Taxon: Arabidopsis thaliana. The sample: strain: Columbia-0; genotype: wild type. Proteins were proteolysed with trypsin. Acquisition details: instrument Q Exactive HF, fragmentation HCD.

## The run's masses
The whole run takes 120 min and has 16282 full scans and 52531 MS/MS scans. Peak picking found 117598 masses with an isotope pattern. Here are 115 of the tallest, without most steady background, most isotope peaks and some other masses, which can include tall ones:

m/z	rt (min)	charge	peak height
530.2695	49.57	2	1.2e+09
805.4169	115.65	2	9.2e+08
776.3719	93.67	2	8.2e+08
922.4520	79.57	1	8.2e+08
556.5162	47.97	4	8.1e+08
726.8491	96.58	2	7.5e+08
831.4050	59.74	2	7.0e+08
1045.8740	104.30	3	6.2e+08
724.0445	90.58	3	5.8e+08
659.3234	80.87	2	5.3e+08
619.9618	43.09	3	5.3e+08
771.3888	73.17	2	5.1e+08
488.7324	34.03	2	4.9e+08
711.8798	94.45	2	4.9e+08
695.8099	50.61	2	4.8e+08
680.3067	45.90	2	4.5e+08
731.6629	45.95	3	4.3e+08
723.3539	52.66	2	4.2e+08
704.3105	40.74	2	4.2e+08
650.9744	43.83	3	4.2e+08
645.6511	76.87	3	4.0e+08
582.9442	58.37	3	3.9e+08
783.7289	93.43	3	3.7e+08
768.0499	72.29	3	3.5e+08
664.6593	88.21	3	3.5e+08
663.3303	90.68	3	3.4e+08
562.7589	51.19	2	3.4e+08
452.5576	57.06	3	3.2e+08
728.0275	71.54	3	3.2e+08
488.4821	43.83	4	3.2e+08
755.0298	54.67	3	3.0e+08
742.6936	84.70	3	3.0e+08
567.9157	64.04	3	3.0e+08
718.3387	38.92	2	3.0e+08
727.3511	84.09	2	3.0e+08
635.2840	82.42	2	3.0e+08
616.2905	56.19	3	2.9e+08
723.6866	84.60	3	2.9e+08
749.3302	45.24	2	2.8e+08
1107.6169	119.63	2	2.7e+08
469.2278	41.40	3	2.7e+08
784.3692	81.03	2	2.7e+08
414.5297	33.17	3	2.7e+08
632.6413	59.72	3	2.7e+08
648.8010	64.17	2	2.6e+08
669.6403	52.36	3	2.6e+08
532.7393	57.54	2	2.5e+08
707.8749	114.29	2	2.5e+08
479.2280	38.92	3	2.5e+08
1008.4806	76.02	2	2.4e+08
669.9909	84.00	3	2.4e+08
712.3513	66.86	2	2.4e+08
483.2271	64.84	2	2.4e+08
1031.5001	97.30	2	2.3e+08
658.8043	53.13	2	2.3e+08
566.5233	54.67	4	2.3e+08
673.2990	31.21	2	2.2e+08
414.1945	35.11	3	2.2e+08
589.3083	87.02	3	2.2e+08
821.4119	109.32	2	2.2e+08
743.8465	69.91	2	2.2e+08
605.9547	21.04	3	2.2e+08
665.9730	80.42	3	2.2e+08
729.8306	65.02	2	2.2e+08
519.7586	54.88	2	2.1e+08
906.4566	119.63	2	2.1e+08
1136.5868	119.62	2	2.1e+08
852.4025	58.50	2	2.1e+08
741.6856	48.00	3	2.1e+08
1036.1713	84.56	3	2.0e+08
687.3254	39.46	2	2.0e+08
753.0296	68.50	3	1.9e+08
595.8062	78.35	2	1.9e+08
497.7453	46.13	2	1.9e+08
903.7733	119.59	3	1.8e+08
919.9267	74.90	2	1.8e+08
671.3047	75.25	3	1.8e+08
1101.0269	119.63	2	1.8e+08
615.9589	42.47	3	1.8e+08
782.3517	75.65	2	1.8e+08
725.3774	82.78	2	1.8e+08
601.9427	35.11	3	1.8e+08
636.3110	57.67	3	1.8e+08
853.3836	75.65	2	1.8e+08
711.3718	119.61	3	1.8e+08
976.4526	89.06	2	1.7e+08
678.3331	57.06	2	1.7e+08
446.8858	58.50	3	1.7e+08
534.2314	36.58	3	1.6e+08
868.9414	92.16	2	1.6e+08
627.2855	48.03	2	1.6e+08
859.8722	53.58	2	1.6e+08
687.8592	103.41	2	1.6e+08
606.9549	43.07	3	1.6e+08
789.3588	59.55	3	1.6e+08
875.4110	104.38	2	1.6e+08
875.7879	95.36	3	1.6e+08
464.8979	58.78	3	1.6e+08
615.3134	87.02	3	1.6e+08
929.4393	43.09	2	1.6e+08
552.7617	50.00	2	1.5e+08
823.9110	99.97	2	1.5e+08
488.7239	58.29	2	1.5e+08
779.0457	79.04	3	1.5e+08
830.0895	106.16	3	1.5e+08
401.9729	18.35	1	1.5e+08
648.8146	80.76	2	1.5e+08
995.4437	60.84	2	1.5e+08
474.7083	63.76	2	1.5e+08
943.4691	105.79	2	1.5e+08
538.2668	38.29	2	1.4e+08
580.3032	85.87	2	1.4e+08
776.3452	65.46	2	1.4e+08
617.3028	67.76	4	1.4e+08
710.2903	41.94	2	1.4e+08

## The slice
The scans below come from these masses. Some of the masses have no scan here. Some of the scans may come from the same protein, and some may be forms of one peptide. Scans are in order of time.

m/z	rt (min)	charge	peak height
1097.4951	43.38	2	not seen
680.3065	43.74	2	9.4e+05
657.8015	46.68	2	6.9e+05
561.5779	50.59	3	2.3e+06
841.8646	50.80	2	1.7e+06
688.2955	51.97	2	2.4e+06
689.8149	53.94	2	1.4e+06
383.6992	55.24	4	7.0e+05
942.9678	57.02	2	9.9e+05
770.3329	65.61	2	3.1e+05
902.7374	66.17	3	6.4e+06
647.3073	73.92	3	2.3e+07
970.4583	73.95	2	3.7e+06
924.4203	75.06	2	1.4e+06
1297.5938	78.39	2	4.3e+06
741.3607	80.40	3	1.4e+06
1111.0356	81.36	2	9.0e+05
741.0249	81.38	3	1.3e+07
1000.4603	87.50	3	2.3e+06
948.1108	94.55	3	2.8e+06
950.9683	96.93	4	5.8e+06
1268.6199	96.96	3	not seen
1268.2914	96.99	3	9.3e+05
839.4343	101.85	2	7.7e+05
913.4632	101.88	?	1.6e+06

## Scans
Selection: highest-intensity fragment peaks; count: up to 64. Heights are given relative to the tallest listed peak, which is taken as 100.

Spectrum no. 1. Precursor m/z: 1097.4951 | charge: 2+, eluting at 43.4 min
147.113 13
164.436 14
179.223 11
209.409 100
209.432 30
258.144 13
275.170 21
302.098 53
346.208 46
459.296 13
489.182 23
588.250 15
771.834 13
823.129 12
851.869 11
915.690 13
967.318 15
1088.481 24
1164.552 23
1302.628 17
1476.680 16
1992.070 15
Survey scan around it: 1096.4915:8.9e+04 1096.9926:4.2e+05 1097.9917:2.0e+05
Best match: unknown

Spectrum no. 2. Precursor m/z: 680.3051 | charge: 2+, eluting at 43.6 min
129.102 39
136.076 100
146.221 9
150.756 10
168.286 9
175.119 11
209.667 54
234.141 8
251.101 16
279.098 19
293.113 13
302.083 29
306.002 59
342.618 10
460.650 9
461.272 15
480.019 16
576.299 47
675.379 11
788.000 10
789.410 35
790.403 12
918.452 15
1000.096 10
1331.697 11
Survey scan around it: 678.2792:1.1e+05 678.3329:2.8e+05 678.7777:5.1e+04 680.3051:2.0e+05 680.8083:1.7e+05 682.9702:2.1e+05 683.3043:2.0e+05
Best match: YDYENVDATAAK
Match confidence: very strong, 99%
Alternatives: n/a
Protein: Probable phosphoglucomutase, cytoplasmic 2 (At1g70730, Q9SGC1)
Assigned peaks: 136.076 Imm-Y, 576.299 y6, 129.102 y1-H2O, 789.410 y8, 279.098 b2, 251.101 a2, 918.452 y9, 461.272 y5, 293.113 internal-YE

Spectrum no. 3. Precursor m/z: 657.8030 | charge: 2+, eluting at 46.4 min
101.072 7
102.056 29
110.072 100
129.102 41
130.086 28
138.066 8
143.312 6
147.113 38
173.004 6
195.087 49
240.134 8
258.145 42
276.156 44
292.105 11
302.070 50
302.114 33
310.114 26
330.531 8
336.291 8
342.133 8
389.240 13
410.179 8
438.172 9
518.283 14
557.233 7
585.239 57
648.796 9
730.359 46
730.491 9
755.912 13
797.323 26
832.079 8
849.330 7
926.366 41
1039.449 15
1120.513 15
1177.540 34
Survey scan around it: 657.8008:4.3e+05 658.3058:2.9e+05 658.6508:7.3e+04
Best match: HGDQFPDEIEK
Match confidence: very strong, 99%
Alternatives: n/a
Protein: Uncharacterized protein F14F8_60 (F14F8_60, Q9LFV8)
Assigned peaks: 110.072 Imm-H, 585.239 b5, 195.087 b2, 730.359 y6, 276.156 y2, 258.145 y2-H2O, 926.366 b8, 129.102 y1-H2O, 147.113 y1, 1177.540 y10, 102.056 Imm-E, 130.086 y1-NH3, 310.114 b3, 797.323 b7, 1039.449 b9, 1120.513 y9, 518.283 y4, 389.240 y3, 292.105 b3-H2O, 438.172 b4, 648.796 p-H2O++, 410.179 a4, 101.072 Imm-Q

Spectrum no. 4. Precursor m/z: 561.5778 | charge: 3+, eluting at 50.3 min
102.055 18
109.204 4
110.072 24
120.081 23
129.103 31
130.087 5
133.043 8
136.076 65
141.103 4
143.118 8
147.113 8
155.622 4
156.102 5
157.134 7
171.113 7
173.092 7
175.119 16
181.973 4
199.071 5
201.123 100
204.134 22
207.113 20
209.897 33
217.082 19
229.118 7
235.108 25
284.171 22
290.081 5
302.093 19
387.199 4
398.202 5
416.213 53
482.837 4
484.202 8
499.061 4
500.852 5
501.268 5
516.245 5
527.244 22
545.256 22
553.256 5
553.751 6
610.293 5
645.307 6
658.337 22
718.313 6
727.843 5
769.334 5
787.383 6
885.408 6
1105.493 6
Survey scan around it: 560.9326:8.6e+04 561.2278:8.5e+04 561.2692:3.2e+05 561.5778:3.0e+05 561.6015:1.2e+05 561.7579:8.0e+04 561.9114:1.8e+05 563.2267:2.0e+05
Best match: DEKEFSC(+57.02)EIEPDGK
Match confidence: strong, 90%
Alternatives: n/a
Protein: Alpha-crystallin domain-containing protein 22.3 (ACD22.3, Q84K79)
Assigned peaks: 416.213 y4, 129.103 y1-H2O, 120.081 Imm-F, 204.134 y2, 527.244 y5-H2O, 658.337 y6, 545.256 y5, 217.082 a2, 102.055 Imm-E, 147.113 y1, 133.043 Imm-C(cam), 484.202 b4-H2O, 787.383 y7, 130.087 y1-NH3, 398.202 y4-H2O

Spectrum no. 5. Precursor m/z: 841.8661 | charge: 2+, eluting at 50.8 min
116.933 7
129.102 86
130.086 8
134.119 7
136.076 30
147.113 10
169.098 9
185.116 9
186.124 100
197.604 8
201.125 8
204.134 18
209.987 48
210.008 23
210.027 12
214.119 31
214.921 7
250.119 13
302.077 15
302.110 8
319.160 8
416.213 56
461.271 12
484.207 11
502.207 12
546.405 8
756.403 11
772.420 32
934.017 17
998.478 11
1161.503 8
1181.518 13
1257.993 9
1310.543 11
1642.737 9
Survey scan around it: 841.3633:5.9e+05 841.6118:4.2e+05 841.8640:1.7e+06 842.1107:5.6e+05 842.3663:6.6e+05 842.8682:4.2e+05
The same neutral mass as scan 4, in a different charge state and at about the same time. Shared peaks include that scan's y1, y2 and y4.
Best match: DEKEFSC(+57.02)EIEPDGK
Match confidence: strong, 90%
Alternatives: n/a
Protein: Alpha-crystallin domain-containing protein 22.3 (ACD22.3, Q84K79)
Assigned peaks: 186.124 y2-H2O, 129.102 y1-H2O, 416.213 y4, 204.134 y2, 1181.518 y10, 502.207 b4, 1310.543 y11, 484.207 b4-H2O, 147.113 y1, 130.086 y1-NH3, 319.160 y3

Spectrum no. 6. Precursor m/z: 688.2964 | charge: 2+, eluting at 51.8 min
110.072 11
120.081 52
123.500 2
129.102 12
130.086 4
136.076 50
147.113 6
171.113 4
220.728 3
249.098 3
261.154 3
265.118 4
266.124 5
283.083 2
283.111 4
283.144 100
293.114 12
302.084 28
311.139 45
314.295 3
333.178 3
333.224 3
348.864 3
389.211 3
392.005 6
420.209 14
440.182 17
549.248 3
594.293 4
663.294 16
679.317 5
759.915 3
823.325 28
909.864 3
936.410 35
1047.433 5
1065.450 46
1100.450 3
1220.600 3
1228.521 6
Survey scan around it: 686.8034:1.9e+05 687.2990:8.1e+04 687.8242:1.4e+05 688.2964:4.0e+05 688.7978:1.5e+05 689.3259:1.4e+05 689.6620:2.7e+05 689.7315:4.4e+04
Best match: FYELC(+57.02)NESGEK
Match confidence: very strong, 99%
Alternatives: n/a
Protein: PWWP domain-containing protein 4 (PDP4, Q9MA56)
Assigned peaks: 283.144 a2, 120.081 Imm-F, 136.076 Imm-Y, 1065.450 y9, 311.139 b2, 936.410 y8, 823.325 y7, 440.182 b3, 663.294 y6, 420.209 y4, 293.114 internal-YE, 129.102 y1-H2O, 1228.521 y10, 147.113 y1, 1047.433 y9-H2O, 266.124 y5-H2O++, 130.086 y1-NH3, 265.118 internal-YE-CO, 333.178 y3, 549.248 y5

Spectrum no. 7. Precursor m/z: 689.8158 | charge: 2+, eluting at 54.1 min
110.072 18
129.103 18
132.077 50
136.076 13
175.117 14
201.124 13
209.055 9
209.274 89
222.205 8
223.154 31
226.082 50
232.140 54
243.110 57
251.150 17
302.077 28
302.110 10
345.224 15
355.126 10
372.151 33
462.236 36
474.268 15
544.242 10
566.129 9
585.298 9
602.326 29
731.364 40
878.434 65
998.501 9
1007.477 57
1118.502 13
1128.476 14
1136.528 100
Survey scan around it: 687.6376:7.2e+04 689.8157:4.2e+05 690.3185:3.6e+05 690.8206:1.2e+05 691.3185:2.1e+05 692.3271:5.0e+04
Best match: NQEEFEQEIGR
Match confidence: very strong, 99%
Alternatives: n/a
Protein: hypothetical protein (AT9943_LOCUS1061, A0A7G2DQA1)
Assigned peaks: 1136.528 y9, 878.434 y7, 1007.477 y8, 243.110 b2, 232.140 y2, 226.082 b2-NH3, 731.364 y6, 372.151 b3, 602.326 y5, 474.268 y4, 345.224 y3, 175.117 y1, 1118.502 y9-H2O, 355.126 b3-NH3, 585.298 y5-NH3

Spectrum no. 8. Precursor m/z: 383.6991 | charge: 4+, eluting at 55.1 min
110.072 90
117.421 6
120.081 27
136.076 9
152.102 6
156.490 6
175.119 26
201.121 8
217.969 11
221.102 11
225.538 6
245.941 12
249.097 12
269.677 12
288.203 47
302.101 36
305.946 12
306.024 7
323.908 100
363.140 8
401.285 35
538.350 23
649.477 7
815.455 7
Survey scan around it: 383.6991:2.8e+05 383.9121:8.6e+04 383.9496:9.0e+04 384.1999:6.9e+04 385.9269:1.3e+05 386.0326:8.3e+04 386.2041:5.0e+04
Best match: EHNESHFLHILR
Match confidence: strong, 90%
Alternatives: n/a
Protein: Oleoyl-acyl carrier protein thioesterase 2, chloroplastic (FATA2, Q9SV64)
Assigned peaks: 110.072 Imm-H, 288.203 y2, 401.285 y3, 120.081 Imm-F, 175.119 y1, 538.350 y4, 269.677 y4++, 249.097 b2-H2O, 363.140 b3-H2O

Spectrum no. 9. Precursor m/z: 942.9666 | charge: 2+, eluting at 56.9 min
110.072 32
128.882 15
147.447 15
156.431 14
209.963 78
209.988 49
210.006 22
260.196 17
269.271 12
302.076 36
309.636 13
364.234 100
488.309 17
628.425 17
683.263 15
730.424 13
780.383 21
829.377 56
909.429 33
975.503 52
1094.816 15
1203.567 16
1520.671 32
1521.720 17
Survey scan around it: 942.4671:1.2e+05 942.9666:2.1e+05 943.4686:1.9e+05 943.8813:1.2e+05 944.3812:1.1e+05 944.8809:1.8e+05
Best match: ILHSDDVEPSTSDVELK selected as M+1
Match confidence: strong, 90%
Alternatives: n/a
Protein: Uncharacterized protein AT4g33540 (T16L1.30, O81871)
Assigned peaks: 364.234 b3, 829.377 y15++, 975.503 y9, 909.429 b8, 110.072 Imm-H, 1520.671 y14, 780.383 b7, 260.196 y2, 488.309 y4

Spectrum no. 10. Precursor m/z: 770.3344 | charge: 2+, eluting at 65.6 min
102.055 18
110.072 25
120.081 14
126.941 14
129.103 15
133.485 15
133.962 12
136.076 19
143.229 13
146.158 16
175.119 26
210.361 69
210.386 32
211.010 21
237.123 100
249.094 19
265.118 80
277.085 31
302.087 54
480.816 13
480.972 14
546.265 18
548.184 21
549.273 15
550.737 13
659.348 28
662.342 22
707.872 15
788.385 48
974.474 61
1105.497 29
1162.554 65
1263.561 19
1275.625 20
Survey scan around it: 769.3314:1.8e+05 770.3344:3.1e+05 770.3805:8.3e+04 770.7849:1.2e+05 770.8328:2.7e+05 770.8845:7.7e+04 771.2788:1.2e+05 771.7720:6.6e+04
Best match: M(+15.99)EGTMWELQQDR
Match confidence: very strong, 99%
Alternatives: n/a
Protein: non-specific serine/threonine protein kinase (C24_LOCUS9561, A0A5S9X3M0)
Assigned peaks: 974.474 y7, 788.385 y6, 277.085 b2, 1105.497 y8, 659.348 y5, 175.119 y1, 548.184 b5-H2O, 249.094 a2, 1263.561 y10, 546.265 y4, 102.055 Imm-E

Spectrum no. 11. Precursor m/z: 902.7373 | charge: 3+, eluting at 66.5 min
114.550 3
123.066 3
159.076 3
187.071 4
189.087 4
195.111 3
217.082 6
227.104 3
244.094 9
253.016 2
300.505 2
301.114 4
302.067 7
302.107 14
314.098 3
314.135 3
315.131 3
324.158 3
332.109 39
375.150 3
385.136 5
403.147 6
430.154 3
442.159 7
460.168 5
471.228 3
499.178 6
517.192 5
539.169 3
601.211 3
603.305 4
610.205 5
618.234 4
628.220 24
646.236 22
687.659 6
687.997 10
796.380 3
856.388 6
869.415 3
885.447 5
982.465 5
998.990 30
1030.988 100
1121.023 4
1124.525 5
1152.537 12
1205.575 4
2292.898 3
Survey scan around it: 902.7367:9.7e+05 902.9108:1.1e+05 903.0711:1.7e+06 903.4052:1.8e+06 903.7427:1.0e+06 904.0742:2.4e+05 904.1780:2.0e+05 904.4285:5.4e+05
Best match: TDDAGGEPPEFGAAADGDADRNM(+15.99)ILGK
Match confidence: strong, 90%
Alternatives: n/a
Protein: Probable phosphoglucomutase, cytoplasmic 2 (At1g70730, Q9SGC1)
Assigned peaks: 1030.988 y20++, 332.109 b3, 998.990 y20-CH4SO++, 628.220 b7-H2O, 646.236 b7, 1152.537 y23++, 244.094 internal-DAG, 442.159 b5-H2O, 499.178 b6-H2O, 217.082 b2, 403.147 b4, 385.136 b4-H2O, 982.465 y19++, 517.192 b6, 460.168 b5, 603.305 y11++, 301.114 internal-DAGG, 187.071 internal-DA, 618.234 a7, 189.087 a2, 159.076 internal-DA-CO, 324.158 internal-EPP, 195.111 internal-PP, 471.228 internal-PPEF, 315.131 internal-AGGE, 375.150 a4, 869.415 y17++, 314.098 b3-H2O, 227.104 internal-EP

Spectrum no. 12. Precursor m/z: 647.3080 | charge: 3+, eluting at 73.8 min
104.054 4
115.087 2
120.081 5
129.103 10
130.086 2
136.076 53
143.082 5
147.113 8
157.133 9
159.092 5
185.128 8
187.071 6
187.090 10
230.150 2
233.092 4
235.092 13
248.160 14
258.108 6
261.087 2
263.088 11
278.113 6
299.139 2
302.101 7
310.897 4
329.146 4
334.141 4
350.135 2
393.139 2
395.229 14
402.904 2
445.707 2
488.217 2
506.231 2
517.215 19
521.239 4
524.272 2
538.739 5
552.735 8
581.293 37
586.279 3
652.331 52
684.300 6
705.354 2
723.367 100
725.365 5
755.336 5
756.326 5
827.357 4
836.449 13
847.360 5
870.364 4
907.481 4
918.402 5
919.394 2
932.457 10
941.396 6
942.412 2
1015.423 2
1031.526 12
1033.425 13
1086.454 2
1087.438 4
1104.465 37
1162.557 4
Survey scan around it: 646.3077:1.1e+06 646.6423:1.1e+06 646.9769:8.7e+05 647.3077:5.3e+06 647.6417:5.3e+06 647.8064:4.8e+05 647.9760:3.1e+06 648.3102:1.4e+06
Best match: YNDKYYADAIAAGEFTK
Match confidence: very strong, 99%
Alternatives: n/a
Protein: N-acetyltransferase domain-containing protein (AXX17_At5g11070, A0A178UG73)
Assigned peaks: 723.367 y7, 136.076 Imm-Y, 652.331 y6, 1104.465 b9, 581.293 y5, 517.215 b8++, 395.229 y3, 248.160 y2, 1033.425 b8, 836.449 y8, 129.103 y1-H2O, 157.133 internal-AI-CO, 147.113 y1, 185.128 internal-AI, 552.735 b9++, 258.108 internal-ADA, 278.113 b2, 187.071 internal-AD, 684.300 b5, 120.081 Imm-F, 918.402 b7, 143.082 internal-AA, 847.360 b6, 521.239 b4, 329.146 internal-AAGE, 334.141 b5-NH3++, 1087.438 b9-NH3, 907.481 y9, 115.087 internal-AA-CO, 524.272 y4, 1086.454 b9-H2O, 393.139 b3, 130.086 y1-NH3, 1015.423 b8-H2O, 230.150 y2-H2O, 705.354 y7-H2O, 350.135 internal-YAD, 261.087 b2-NH3

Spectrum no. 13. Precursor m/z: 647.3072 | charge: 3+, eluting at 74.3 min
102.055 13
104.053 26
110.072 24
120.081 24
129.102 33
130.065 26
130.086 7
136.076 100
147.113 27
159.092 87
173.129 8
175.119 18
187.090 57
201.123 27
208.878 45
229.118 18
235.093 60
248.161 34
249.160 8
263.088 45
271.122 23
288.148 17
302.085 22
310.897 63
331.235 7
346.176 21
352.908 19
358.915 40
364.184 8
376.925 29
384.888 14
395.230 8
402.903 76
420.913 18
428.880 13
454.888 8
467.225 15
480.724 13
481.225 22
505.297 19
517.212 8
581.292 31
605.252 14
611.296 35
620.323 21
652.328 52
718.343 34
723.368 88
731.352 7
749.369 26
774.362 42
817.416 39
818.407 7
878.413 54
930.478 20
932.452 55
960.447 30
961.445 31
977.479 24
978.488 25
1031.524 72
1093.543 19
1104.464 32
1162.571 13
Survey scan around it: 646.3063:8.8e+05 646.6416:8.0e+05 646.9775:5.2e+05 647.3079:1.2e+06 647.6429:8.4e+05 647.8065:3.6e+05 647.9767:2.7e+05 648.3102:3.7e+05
The same precursor as scan 12. Shared peaks include that scan's b8++, b9, y1, y2, y3, y5, y6 and y7.
Best match: YNDKYYADAIAAGEFTK
Match confidence: very strong, 99%
Alternatives: n/a
Protein: N-acetyltransferase domain-containing protein (AXX17_At5g11070, A0A178UG73)
Assigned peaks: 136.076 Imm-Y, 723.368 y7, 652.328 y6, 248.161 y2, 129.102 y1-H2O, 1104.464 b9, 581.292 y5, 147.113 y1, 120.081 Imm-F, 1093.543 y11, 102.055 Imm-E, 517.212 b8++, 395.230 y3, 130.086 y1-NH3

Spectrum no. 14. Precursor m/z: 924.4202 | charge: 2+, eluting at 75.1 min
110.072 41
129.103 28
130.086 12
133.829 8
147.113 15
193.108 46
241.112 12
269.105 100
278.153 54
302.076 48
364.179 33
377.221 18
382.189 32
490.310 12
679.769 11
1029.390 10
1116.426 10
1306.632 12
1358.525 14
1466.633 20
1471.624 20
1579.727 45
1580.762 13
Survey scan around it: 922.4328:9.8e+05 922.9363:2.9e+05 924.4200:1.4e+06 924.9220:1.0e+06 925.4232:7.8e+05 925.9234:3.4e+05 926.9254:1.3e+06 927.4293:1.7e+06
Best match: HMIC(+57.02)NDEESLELVMK
Match confidence: very strong, 99%
Alternatives: n/a
Protein: non-specific serine/threonine protein kinase (C24_LOCUS9561, A0A5S9X3M0)
Assigned peaks: 269.105 b2, 278.153 y2, 1579.727 y13, 110.072 Imm-H, 364.179 b3-H2O, 382.189 b3, 129.103 y1-H2O, 1466.633 y12, 1471.624 b12, 377.221 y3, 147.113 y1, 1358.525 b11, 130.086 y1-NH3, 490.310 y4, 241.112 a2, 1306.632 y11, 679.769 b11++, 1029.390 b8, 1116.426 b9

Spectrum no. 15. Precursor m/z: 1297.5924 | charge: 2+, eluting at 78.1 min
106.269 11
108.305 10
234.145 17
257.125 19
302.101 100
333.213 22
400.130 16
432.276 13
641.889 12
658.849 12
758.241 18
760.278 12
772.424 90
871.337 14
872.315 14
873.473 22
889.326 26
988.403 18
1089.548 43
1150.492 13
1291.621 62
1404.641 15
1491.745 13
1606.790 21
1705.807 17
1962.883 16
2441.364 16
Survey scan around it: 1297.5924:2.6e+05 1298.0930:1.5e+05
Best match: EC(+57.02)QQDDIVDSLTTSETPNEVVSK
Match confidence: strong, 90%
Alternatives: n/a
Protein: Oleoyl-acyl carrier protein thioesterase 2, chloroplastic (FATA2, Q9SV64)
Assigned peaks: 772.424 y7, 1291.621 y12, 1089.548 y10, 889.326 b7, 333.213 y3, 873.473 y8, 1606.790 y15, 257.125 internal-QQ, 758.241 b6-H2O, 988.403 b8, 234.145 y2, 400.130 b3-H2O, 872.315 b7-NH3, 871.337 b7-H2O, 432.276 y4, 1491.745 y14

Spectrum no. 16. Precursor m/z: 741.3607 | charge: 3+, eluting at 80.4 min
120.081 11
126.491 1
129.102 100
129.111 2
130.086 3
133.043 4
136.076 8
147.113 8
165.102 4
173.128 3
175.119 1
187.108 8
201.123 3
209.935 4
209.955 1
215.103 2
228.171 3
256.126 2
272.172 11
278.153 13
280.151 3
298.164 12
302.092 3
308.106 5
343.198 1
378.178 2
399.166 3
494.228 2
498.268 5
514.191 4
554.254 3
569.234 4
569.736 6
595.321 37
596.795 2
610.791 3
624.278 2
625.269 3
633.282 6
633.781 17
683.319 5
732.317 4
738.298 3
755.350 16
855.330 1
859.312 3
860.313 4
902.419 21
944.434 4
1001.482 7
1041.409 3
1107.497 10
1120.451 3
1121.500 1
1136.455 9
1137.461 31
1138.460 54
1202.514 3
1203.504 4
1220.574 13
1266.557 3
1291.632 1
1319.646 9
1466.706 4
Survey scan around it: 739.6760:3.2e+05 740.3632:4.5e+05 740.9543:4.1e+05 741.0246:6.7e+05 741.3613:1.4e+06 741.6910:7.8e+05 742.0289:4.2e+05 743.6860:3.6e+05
Best match: VTDEVRDEYLVFC(+57.02)PPEPR selected as M+1
Match confidence: very strong, 99%
Alternatives: n/a
Protein: Oleoyl-acyl carrier protein thioesterase 2, chloroplastic (FATA2, Q9SV64)
Assigned peaks: 595.321 y5, 902.419 y7, 755.350 y6, 1220.574 b10, 298.164 y5++, 120.081 Imm-F, 272.172 y2, 1107.497 b9, 1319.646 b11, 136.076 Imm-Y, 1001.482 y8, 498.268 y4, 944.434 b8, 133.043 Imm-C(cam), 1466.706 b12, 554.254 b9++, 610.791 b10++, 173.128 a2, 201.123 b2, 378.178 y6++, 175.119 y1

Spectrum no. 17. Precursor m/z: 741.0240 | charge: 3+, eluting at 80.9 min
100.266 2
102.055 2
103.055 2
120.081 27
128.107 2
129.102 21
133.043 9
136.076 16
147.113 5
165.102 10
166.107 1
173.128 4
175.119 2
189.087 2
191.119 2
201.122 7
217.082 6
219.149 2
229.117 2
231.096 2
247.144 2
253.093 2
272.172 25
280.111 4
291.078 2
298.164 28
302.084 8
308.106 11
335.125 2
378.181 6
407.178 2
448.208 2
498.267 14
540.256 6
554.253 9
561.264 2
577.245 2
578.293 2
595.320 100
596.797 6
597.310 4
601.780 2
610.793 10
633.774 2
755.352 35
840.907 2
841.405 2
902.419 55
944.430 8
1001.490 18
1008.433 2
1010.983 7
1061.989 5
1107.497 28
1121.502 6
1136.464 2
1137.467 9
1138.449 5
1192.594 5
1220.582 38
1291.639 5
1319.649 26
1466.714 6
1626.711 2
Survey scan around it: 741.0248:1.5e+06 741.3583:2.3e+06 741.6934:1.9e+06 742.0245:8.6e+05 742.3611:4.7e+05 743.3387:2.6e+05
Best match: VTDEVRDEYLVFC(+57.02)PPEPR
Match confidence: very strong, 99%
Alternatives: n/a
Protein: Oleoyl-acyl carrier protein thioesterase 2, chloroplastic (FATA2, Q9SV64)
Assigned peaks: 595.320 y5, 902.419 y7, 1220.582 b10, 755.352 y6, 298.164 y5++, 1107.497 b9, 120.081 Imm-F, 1319.649 b11, 272.172 y2, 1001.490 y8, 136.076 Imm-Y, 498.267 y4, 308.106 internal-FC(+57.02), 610.793 b10++, 554.253 b9++, 133.043 Imm-C(cam), 944.430 b8, 1010.983 y16++, 201.122 b2, 1466.714 b12, 217.082 internal-TD, 378.181 y6++, 1192.594 a10, 173.128 a2, 280.111 internal-FC(+57.02)-CO, 189.087 internal-TD-CO, 578.293 y5-NH3, 219.149 internal-VF-CO, 247.144 internal-VF, 102.055 Imm-E, 407.178 internal-VFC(+57.02), 175.119 y1, 229.117 internal-EV

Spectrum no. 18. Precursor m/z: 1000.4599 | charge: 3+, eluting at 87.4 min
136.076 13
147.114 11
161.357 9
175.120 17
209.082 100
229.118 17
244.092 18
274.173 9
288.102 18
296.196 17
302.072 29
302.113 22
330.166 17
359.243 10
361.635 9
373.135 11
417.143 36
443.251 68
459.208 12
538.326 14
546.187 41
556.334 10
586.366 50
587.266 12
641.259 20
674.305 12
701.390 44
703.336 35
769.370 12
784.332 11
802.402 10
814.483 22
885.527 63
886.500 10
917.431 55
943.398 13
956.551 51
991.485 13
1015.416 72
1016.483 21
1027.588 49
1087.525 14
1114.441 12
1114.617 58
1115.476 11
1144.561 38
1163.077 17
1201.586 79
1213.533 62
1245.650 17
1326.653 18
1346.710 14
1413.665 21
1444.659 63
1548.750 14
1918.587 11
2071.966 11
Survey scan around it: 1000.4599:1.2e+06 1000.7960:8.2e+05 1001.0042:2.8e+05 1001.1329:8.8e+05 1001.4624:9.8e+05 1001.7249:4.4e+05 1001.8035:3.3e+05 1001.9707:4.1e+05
Best match: (+42.01)-MNEEEPDKEHVADSTMSAAAIDGVAALR
Match confidence: very strong, 99%
Alternatives: n/a
Protein: Pyridoxal phosphate homeostasis protein (At1g11930, Q944L8)
Assigned peaks: 1015.416 b8, 885.527 y9, 1114.617 y12, 956.551 y10, 586.366 y6, 1027.588 y11, 701.390 y7, 546.187 b4, 417.143 b3, 814.483 y8, 1413.665 y27++, 641.259 b10++, 288.102 b2, 244.092 internal-NE, 229.118 internal-ID, 1245.650 y13, 175.120 y1, 1163.077 y23++, 1548.750 y16, 1346.710 y14, 943.398 b16++, 373.135 internal-NEE, 359.243 y3

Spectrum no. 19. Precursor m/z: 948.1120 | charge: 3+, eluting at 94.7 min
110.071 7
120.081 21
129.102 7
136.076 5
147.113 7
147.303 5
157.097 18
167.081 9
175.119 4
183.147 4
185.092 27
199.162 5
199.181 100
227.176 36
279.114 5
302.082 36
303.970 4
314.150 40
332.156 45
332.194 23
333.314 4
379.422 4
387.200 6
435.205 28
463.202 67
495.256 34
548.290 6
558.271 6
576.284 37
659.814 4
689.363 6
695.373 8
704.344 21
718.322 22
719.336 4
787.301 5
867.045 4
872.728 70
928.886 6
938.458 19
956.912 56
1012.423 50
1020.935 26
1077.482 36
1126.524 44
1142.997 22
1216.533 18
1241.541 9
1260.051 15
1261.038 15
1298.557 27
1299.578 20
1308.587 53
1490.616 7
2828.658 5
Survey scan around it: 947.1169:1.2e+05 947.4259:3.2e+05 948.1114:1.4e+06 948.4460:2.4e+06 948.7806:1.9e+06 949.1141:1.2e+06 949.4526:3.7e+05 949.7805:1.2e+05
Best match: IIPSFMLQGGDFTHGNGMGGESIYGEK
Match confidence: strong, 90%
Alternatives: n/a
Protein: Peptidyl-prolyl cis-trans isomerase CYP20-1 (CYP20-1, Q9SP02)
Assigned peaks: 199.181 a2, 463.202 internal-PSFM, 956.912 y19++, 1308.587 y25++, 1012.423 y20-NH3++, 576.284 internal-PSFML, 227.176 b2, 1077.482 y21++, 185.092 internal-PS, 1298.557 y13, 1020.935 y20++, 1142.997 y22++, 718.322 y14++, 120.081 Imm-F, 704.344 internal-PSFMLQ, 1299.578 y25-H2O++, 1216.533 y23++, 157.097 internal-PS-CO, 1260.051 y24++, 167.081 internal-PS-H2O, 1241.541 y12, 129.102 y1-H2O, 147.113 y1, 110.071 Imm-H, 689.363 b6, 136.076 Imm-Y, 279.114 internal-FM

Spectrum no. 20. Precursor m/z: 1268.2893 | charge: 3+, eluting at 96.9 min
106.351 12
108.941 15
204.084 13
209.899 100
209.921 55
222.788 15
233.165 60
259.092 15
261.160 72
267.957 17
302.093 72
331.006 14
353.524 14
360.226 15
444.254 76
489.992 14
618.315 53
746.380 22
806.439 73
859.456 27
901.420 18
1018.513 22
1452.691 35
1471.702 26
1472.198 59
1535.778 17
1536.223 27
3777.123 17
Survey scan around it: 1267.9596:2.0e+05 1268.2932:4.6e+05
Best match: IFVEELGAPESSLLN(+0.98)C(+57.02)VPKEDFGGGHPDPNLTYAK selected as M+1
Match confidence: weak, 40%
Alternatives: IFVEELGAPESSLLNC(+57.02)VPKEDFGGGHPDPNLTYAK selected as M+2 (very weak, 20%)
Deamidation and a 13C precursor both add about 1 Da.
Protein: Probable phosphoglucomutase, cytoplasmic 2 (At1g70730, Q9SGC1), if the peptide is right
Assigned peaks (top candidate): 806.439 y7, 261.160 b2, 233.165 a2, 1472.198 y27++, 618.315 b5, 1536.223 y29++, 859.456 b8, 1018.513 y9, 360.226 b3, 259.092 internal-EE

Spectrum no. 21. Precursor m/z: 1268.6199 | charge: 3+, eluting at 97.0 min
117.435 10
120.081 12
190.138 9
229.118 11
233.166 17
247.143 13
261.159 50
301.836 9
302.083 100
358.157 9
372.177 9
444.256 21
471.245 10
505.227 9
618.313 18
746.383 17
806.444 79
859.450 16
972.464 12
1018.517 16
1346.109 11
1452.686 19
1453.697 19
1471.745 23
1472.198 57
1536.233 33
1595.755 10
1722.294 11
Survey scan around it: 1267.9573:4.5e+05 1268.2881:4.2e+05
Best match: IFVEELGAPESSLLN(+0.98)C(+57.02)VPKEDFGGGHPDPNLTYAK selected as M+2
Match confidence: weak, 60%
Alternatives: n/a
Protein: Probable phosphoglucomutase, cytoplasmic 2 (At1g70730, Q9SGC1), if the peptide is right
Assigned peaks: 806.444 y7, 1472.198 y27++, 261.159 b2, 1536.233 y29++, 618.313 b5, 233.166 a2, 1018.517 y9, 859.450 b8, 247.143 internal-FV, 120.081 Imm-F, 229.118 internal-VE, 471.245 internal-VEEL, 1595.755 b30-NH3++, 505.227 internal-FVEE, 372.177 internal-EEL

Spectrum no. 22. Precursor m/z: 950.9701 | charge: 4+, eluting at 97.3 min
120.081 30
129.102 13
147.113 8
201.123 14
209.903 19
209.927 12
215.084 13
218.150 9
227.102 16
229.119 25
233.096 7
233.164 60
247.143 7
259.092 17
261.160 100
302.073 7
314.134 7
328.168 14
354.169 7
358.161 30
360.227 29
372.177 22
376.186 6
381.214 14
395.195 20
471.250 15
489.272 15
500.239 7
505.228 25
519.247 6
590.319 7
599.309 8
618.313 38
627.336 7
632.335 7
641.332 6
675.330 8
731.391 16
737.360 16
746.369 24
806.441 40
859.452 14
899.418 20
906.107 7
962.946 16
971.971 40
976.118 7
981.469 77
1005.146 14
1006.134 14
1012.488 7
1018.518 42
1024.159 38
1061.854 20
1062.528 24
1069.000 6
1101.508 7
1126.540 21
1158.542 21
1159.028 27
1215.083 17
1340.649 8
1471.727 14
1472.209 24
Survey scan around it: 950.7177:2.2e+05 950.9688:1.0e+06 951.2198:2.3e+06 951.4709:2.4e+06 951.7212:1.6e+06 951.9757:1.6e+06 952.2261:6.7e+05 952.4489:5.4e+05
Best match: IFVEELGAPESSLLNC(+57.02)VPKEDFGGGHPDPNLTYAK
Match confidence: very strong, 99%
Alternatives: n/a
Protein: Probable phosphoglucomutase, cytoplasmic 2 (At1g70730, Q9SGC1)
Assigned peaks: 261.160 b2, 981.469 y27+++, 233.164 a2, 1018.518 y9, 971.971 y18++, 806.441 y7, 618.313 b5, 1024.159 y29+++, 120.081 Imm-F, 358.161 internal-VEE, 360.227 b3, 505.228 internal-FVEE, 229.119 internal-VE, 372.177 internal-EEL, 1158.542 y21++, 1061.854 y30+++, 259.092 internal-EE, 1215.083 y22++, 737.360 y14++, 731.391 b6, 227.102 internal-PE, 489.272 b4, 859.452 b8, 201.123 y2-NH3, 1005.146 y28+++, 381.214 y3, 129.102 y1-H2O, 218.150 y2, 147.113 y1, 1012.488 y19-H2O++, 1101.508 y20++, 354.169 internal-EEL-H2O, 590.319 a5, 314.134 internal-PES, 247.143 internal-FV, 906.107 y25+++, 627.336 internal-PESSLL, 376.186 internal-FVE

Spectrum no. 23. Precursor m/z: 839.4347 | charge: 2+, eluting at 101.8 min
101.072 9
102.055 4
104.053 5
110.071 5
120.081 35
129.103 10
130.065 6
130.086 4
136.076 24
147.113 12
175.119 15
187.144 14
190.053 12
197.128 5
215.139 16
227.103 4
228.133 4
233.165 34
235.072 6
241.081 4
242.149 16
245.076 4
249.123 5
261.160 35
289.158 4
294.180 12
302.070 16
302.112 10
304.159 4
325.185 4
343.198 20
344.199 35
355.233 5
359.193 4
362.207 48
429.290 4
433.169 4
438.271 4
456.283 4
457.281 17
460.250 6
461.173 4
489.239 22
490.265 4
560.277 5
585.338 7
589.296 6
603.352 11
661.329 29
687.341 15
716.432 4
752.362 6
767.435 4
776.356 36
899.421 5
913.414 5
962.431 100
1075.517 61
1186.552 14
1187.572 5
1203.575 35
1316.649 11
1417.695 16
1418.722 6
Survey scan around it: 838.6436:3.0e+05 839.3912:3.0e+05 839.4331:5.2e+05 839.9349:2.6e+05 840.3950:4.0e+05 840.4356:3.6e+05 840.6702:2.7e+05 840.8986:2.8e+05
Best match: IFTLQIWDTAGQER
Match confidence: weak, 50%
Alternatives: LFTLQIWDTAGQER (weak, 50%)
The I/L forms fit the peaks equally well.
Protein: Ras-related protein RABG3e (RABG3E, Q9XI98) (or a close relative)
Assigned peaks (top candidate): 962.431 y8, 1075.517 y9, 362.207 b3, 776.356 y7, 120.081 Imm-F, 261.160 b2, 344.199 b3-H2O, 1203.575 y10, 233.165 a2, 661.329 y6, 489.239 y4, 343.198 internal-TLQ, 457.281 b4-H2O, 1417.695 y12, 215.139 internal-TL, 242.149 internal-LQ, 175.119 y1, 187.144 internal-TL-CO, 1186.552 y10-NH3, 1316.649 y11, 603.352 b5, 302.112 internal-WD, 101.072 Imm-Q, 585.338 b5-H2O, 560.277 y5, 249.123 internal-FT, 355.233 internal-LQI, 197.128 internal-TL-H2O, 102.055 Imm-E, 716.432 b6, 490.265 internal-FTLQ, 456.283 internal-TLQI, 325.185 internal-TLQ-H2O, 304.159 y2

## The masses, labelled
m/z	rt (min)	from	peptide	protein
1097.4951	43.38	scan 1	unknown	-
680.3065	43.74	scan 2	YDYENVDATAAK	At1g70730
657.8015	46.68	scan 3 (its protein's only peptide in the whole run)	HGDQFPDEIEK	Uncharacterized protein F14F8_60 (Q9LFV8) (rests on one peptide)
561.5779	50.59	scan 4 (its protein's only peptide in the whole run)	DEKEFSC(+57.02)EIEPDGK	ACD22.3 (rests on one peptide)
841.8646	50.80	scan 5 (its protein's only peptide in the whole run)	DEKEFSC(+57.02)EIEPDGK	ACD22.3 (rests on one peptide)
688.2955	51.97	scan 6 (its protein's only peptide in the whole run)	FYELC(+57.02)NESGEK	PDP4 (rests on one peptide)
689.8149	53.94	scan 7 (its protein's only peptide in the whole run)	NQEEFEQEIGR	hypothetical protein (A0A7G2DQA1) (rests on one peptide)
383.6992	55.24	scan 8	EHNESHFLHILR	FATA2
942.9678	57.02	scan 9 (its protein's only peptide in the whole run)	ILHSDDVEPSTSDVELK selected as M+1	T16L1.30 (rests on one peptide)
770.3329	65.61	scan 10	M(+15.99)EGTMWELQQDR	non-specific serine/threonine protein kinase (A0A5S9X3M0)
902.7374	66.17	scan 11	TDDAGGEPPEFGAAADGDADRNM(+15.99)ILGK	At1g70730
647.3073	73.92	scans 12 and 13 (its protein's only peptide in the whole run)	YNDKYYADAIAAGEFTK	N-acetyltransferase domain-containing protein (A0A178UG73) (rests on one peptide)
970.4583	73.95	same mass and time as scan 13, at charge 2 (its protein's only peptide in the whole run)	YNDKYYADAIAAGEFTK	N-acetyltransferase domain-containing protein (A0A178UG73) (rests on one peptide)
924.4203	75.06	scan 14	HMIC(+57.02)NDEESLELVMK	non-specific serine/threonine protein kinase (A0A5S9X3M0)
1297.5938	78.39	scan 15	EC(+57.02)QQDDIVDSLTTSETPNEVVSK	FATA2
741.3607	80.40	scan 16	VTDEVRDEYLVFC(+57.02)PPEPR selected as M+1	FATA2
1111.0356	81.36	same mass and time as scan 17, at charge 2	VTDEVRDEYLVFC(+57.02)PPEPR	FATA2
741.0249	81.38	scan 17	VTDEVRDEYLVFC(+57.02)PPEPR	FATA2
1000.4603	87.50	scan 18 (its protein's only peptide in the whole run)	(+42.01)-MNEEEPDKEHVADSTMSAAAIDGVAALR	Pyridoxal phosphate homeostasis protein (Q944L8) (rests on one peptide)
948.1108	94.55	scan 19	IIPSFMLQGGDFTHGNGMGGESIYGEK	CYP20-1
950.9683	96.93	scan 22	IFVEELGAPESSLLNC(+57.02)VPKEDFGGGHPDPNLTYAK	At1g70730
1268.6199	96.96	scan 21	IFVEELGAPESSLLN(+0.98)C(+57.02)VPKEDFGGGHPDPNLTYAK selected as M+2 (uncertain)	At1g70730, if the peptide is right
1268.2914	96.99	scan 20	IFVEELGAPESSLLN(+0.98)C(+57.02)VPKEDFGGGHPDPNLTYAK selected as M+1 (only a guess)	At1g70730, if the peptide is right
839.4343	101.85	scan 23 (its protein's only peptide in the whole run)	IFTLQIWDTAGQER (I or L uncertain)	RABG3E (or a close relative) (rests on one peptide)
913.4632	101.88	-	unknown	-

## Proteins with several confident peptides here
- Scans 2, 11 and 22: 3 peptides of Probable phosphoglucomutase, cytoplasmic 2 (At1g70730, Q9SGC1). These scans cover residues 241-275, 286-312 and 450-461 of its 585 residues. Scans 20 and 21 may belong here too.
- Scans 8, 15, 16 and 17: 3 peptides of Oleoyl-acyl carrier protein thioesterase 2, chloroplastic (FATA2, Q9SV64). These scans cover residues 208-225, 299-321 and 335-346 of its 367 residues.
- Scans 10 and 14: 2 peptides of non-specific serine/threonine protein kinase (C24_LOCUS9561, A0A5S9X3M0). These scans cover residues 71-85 and 559-570 of its 683 residues.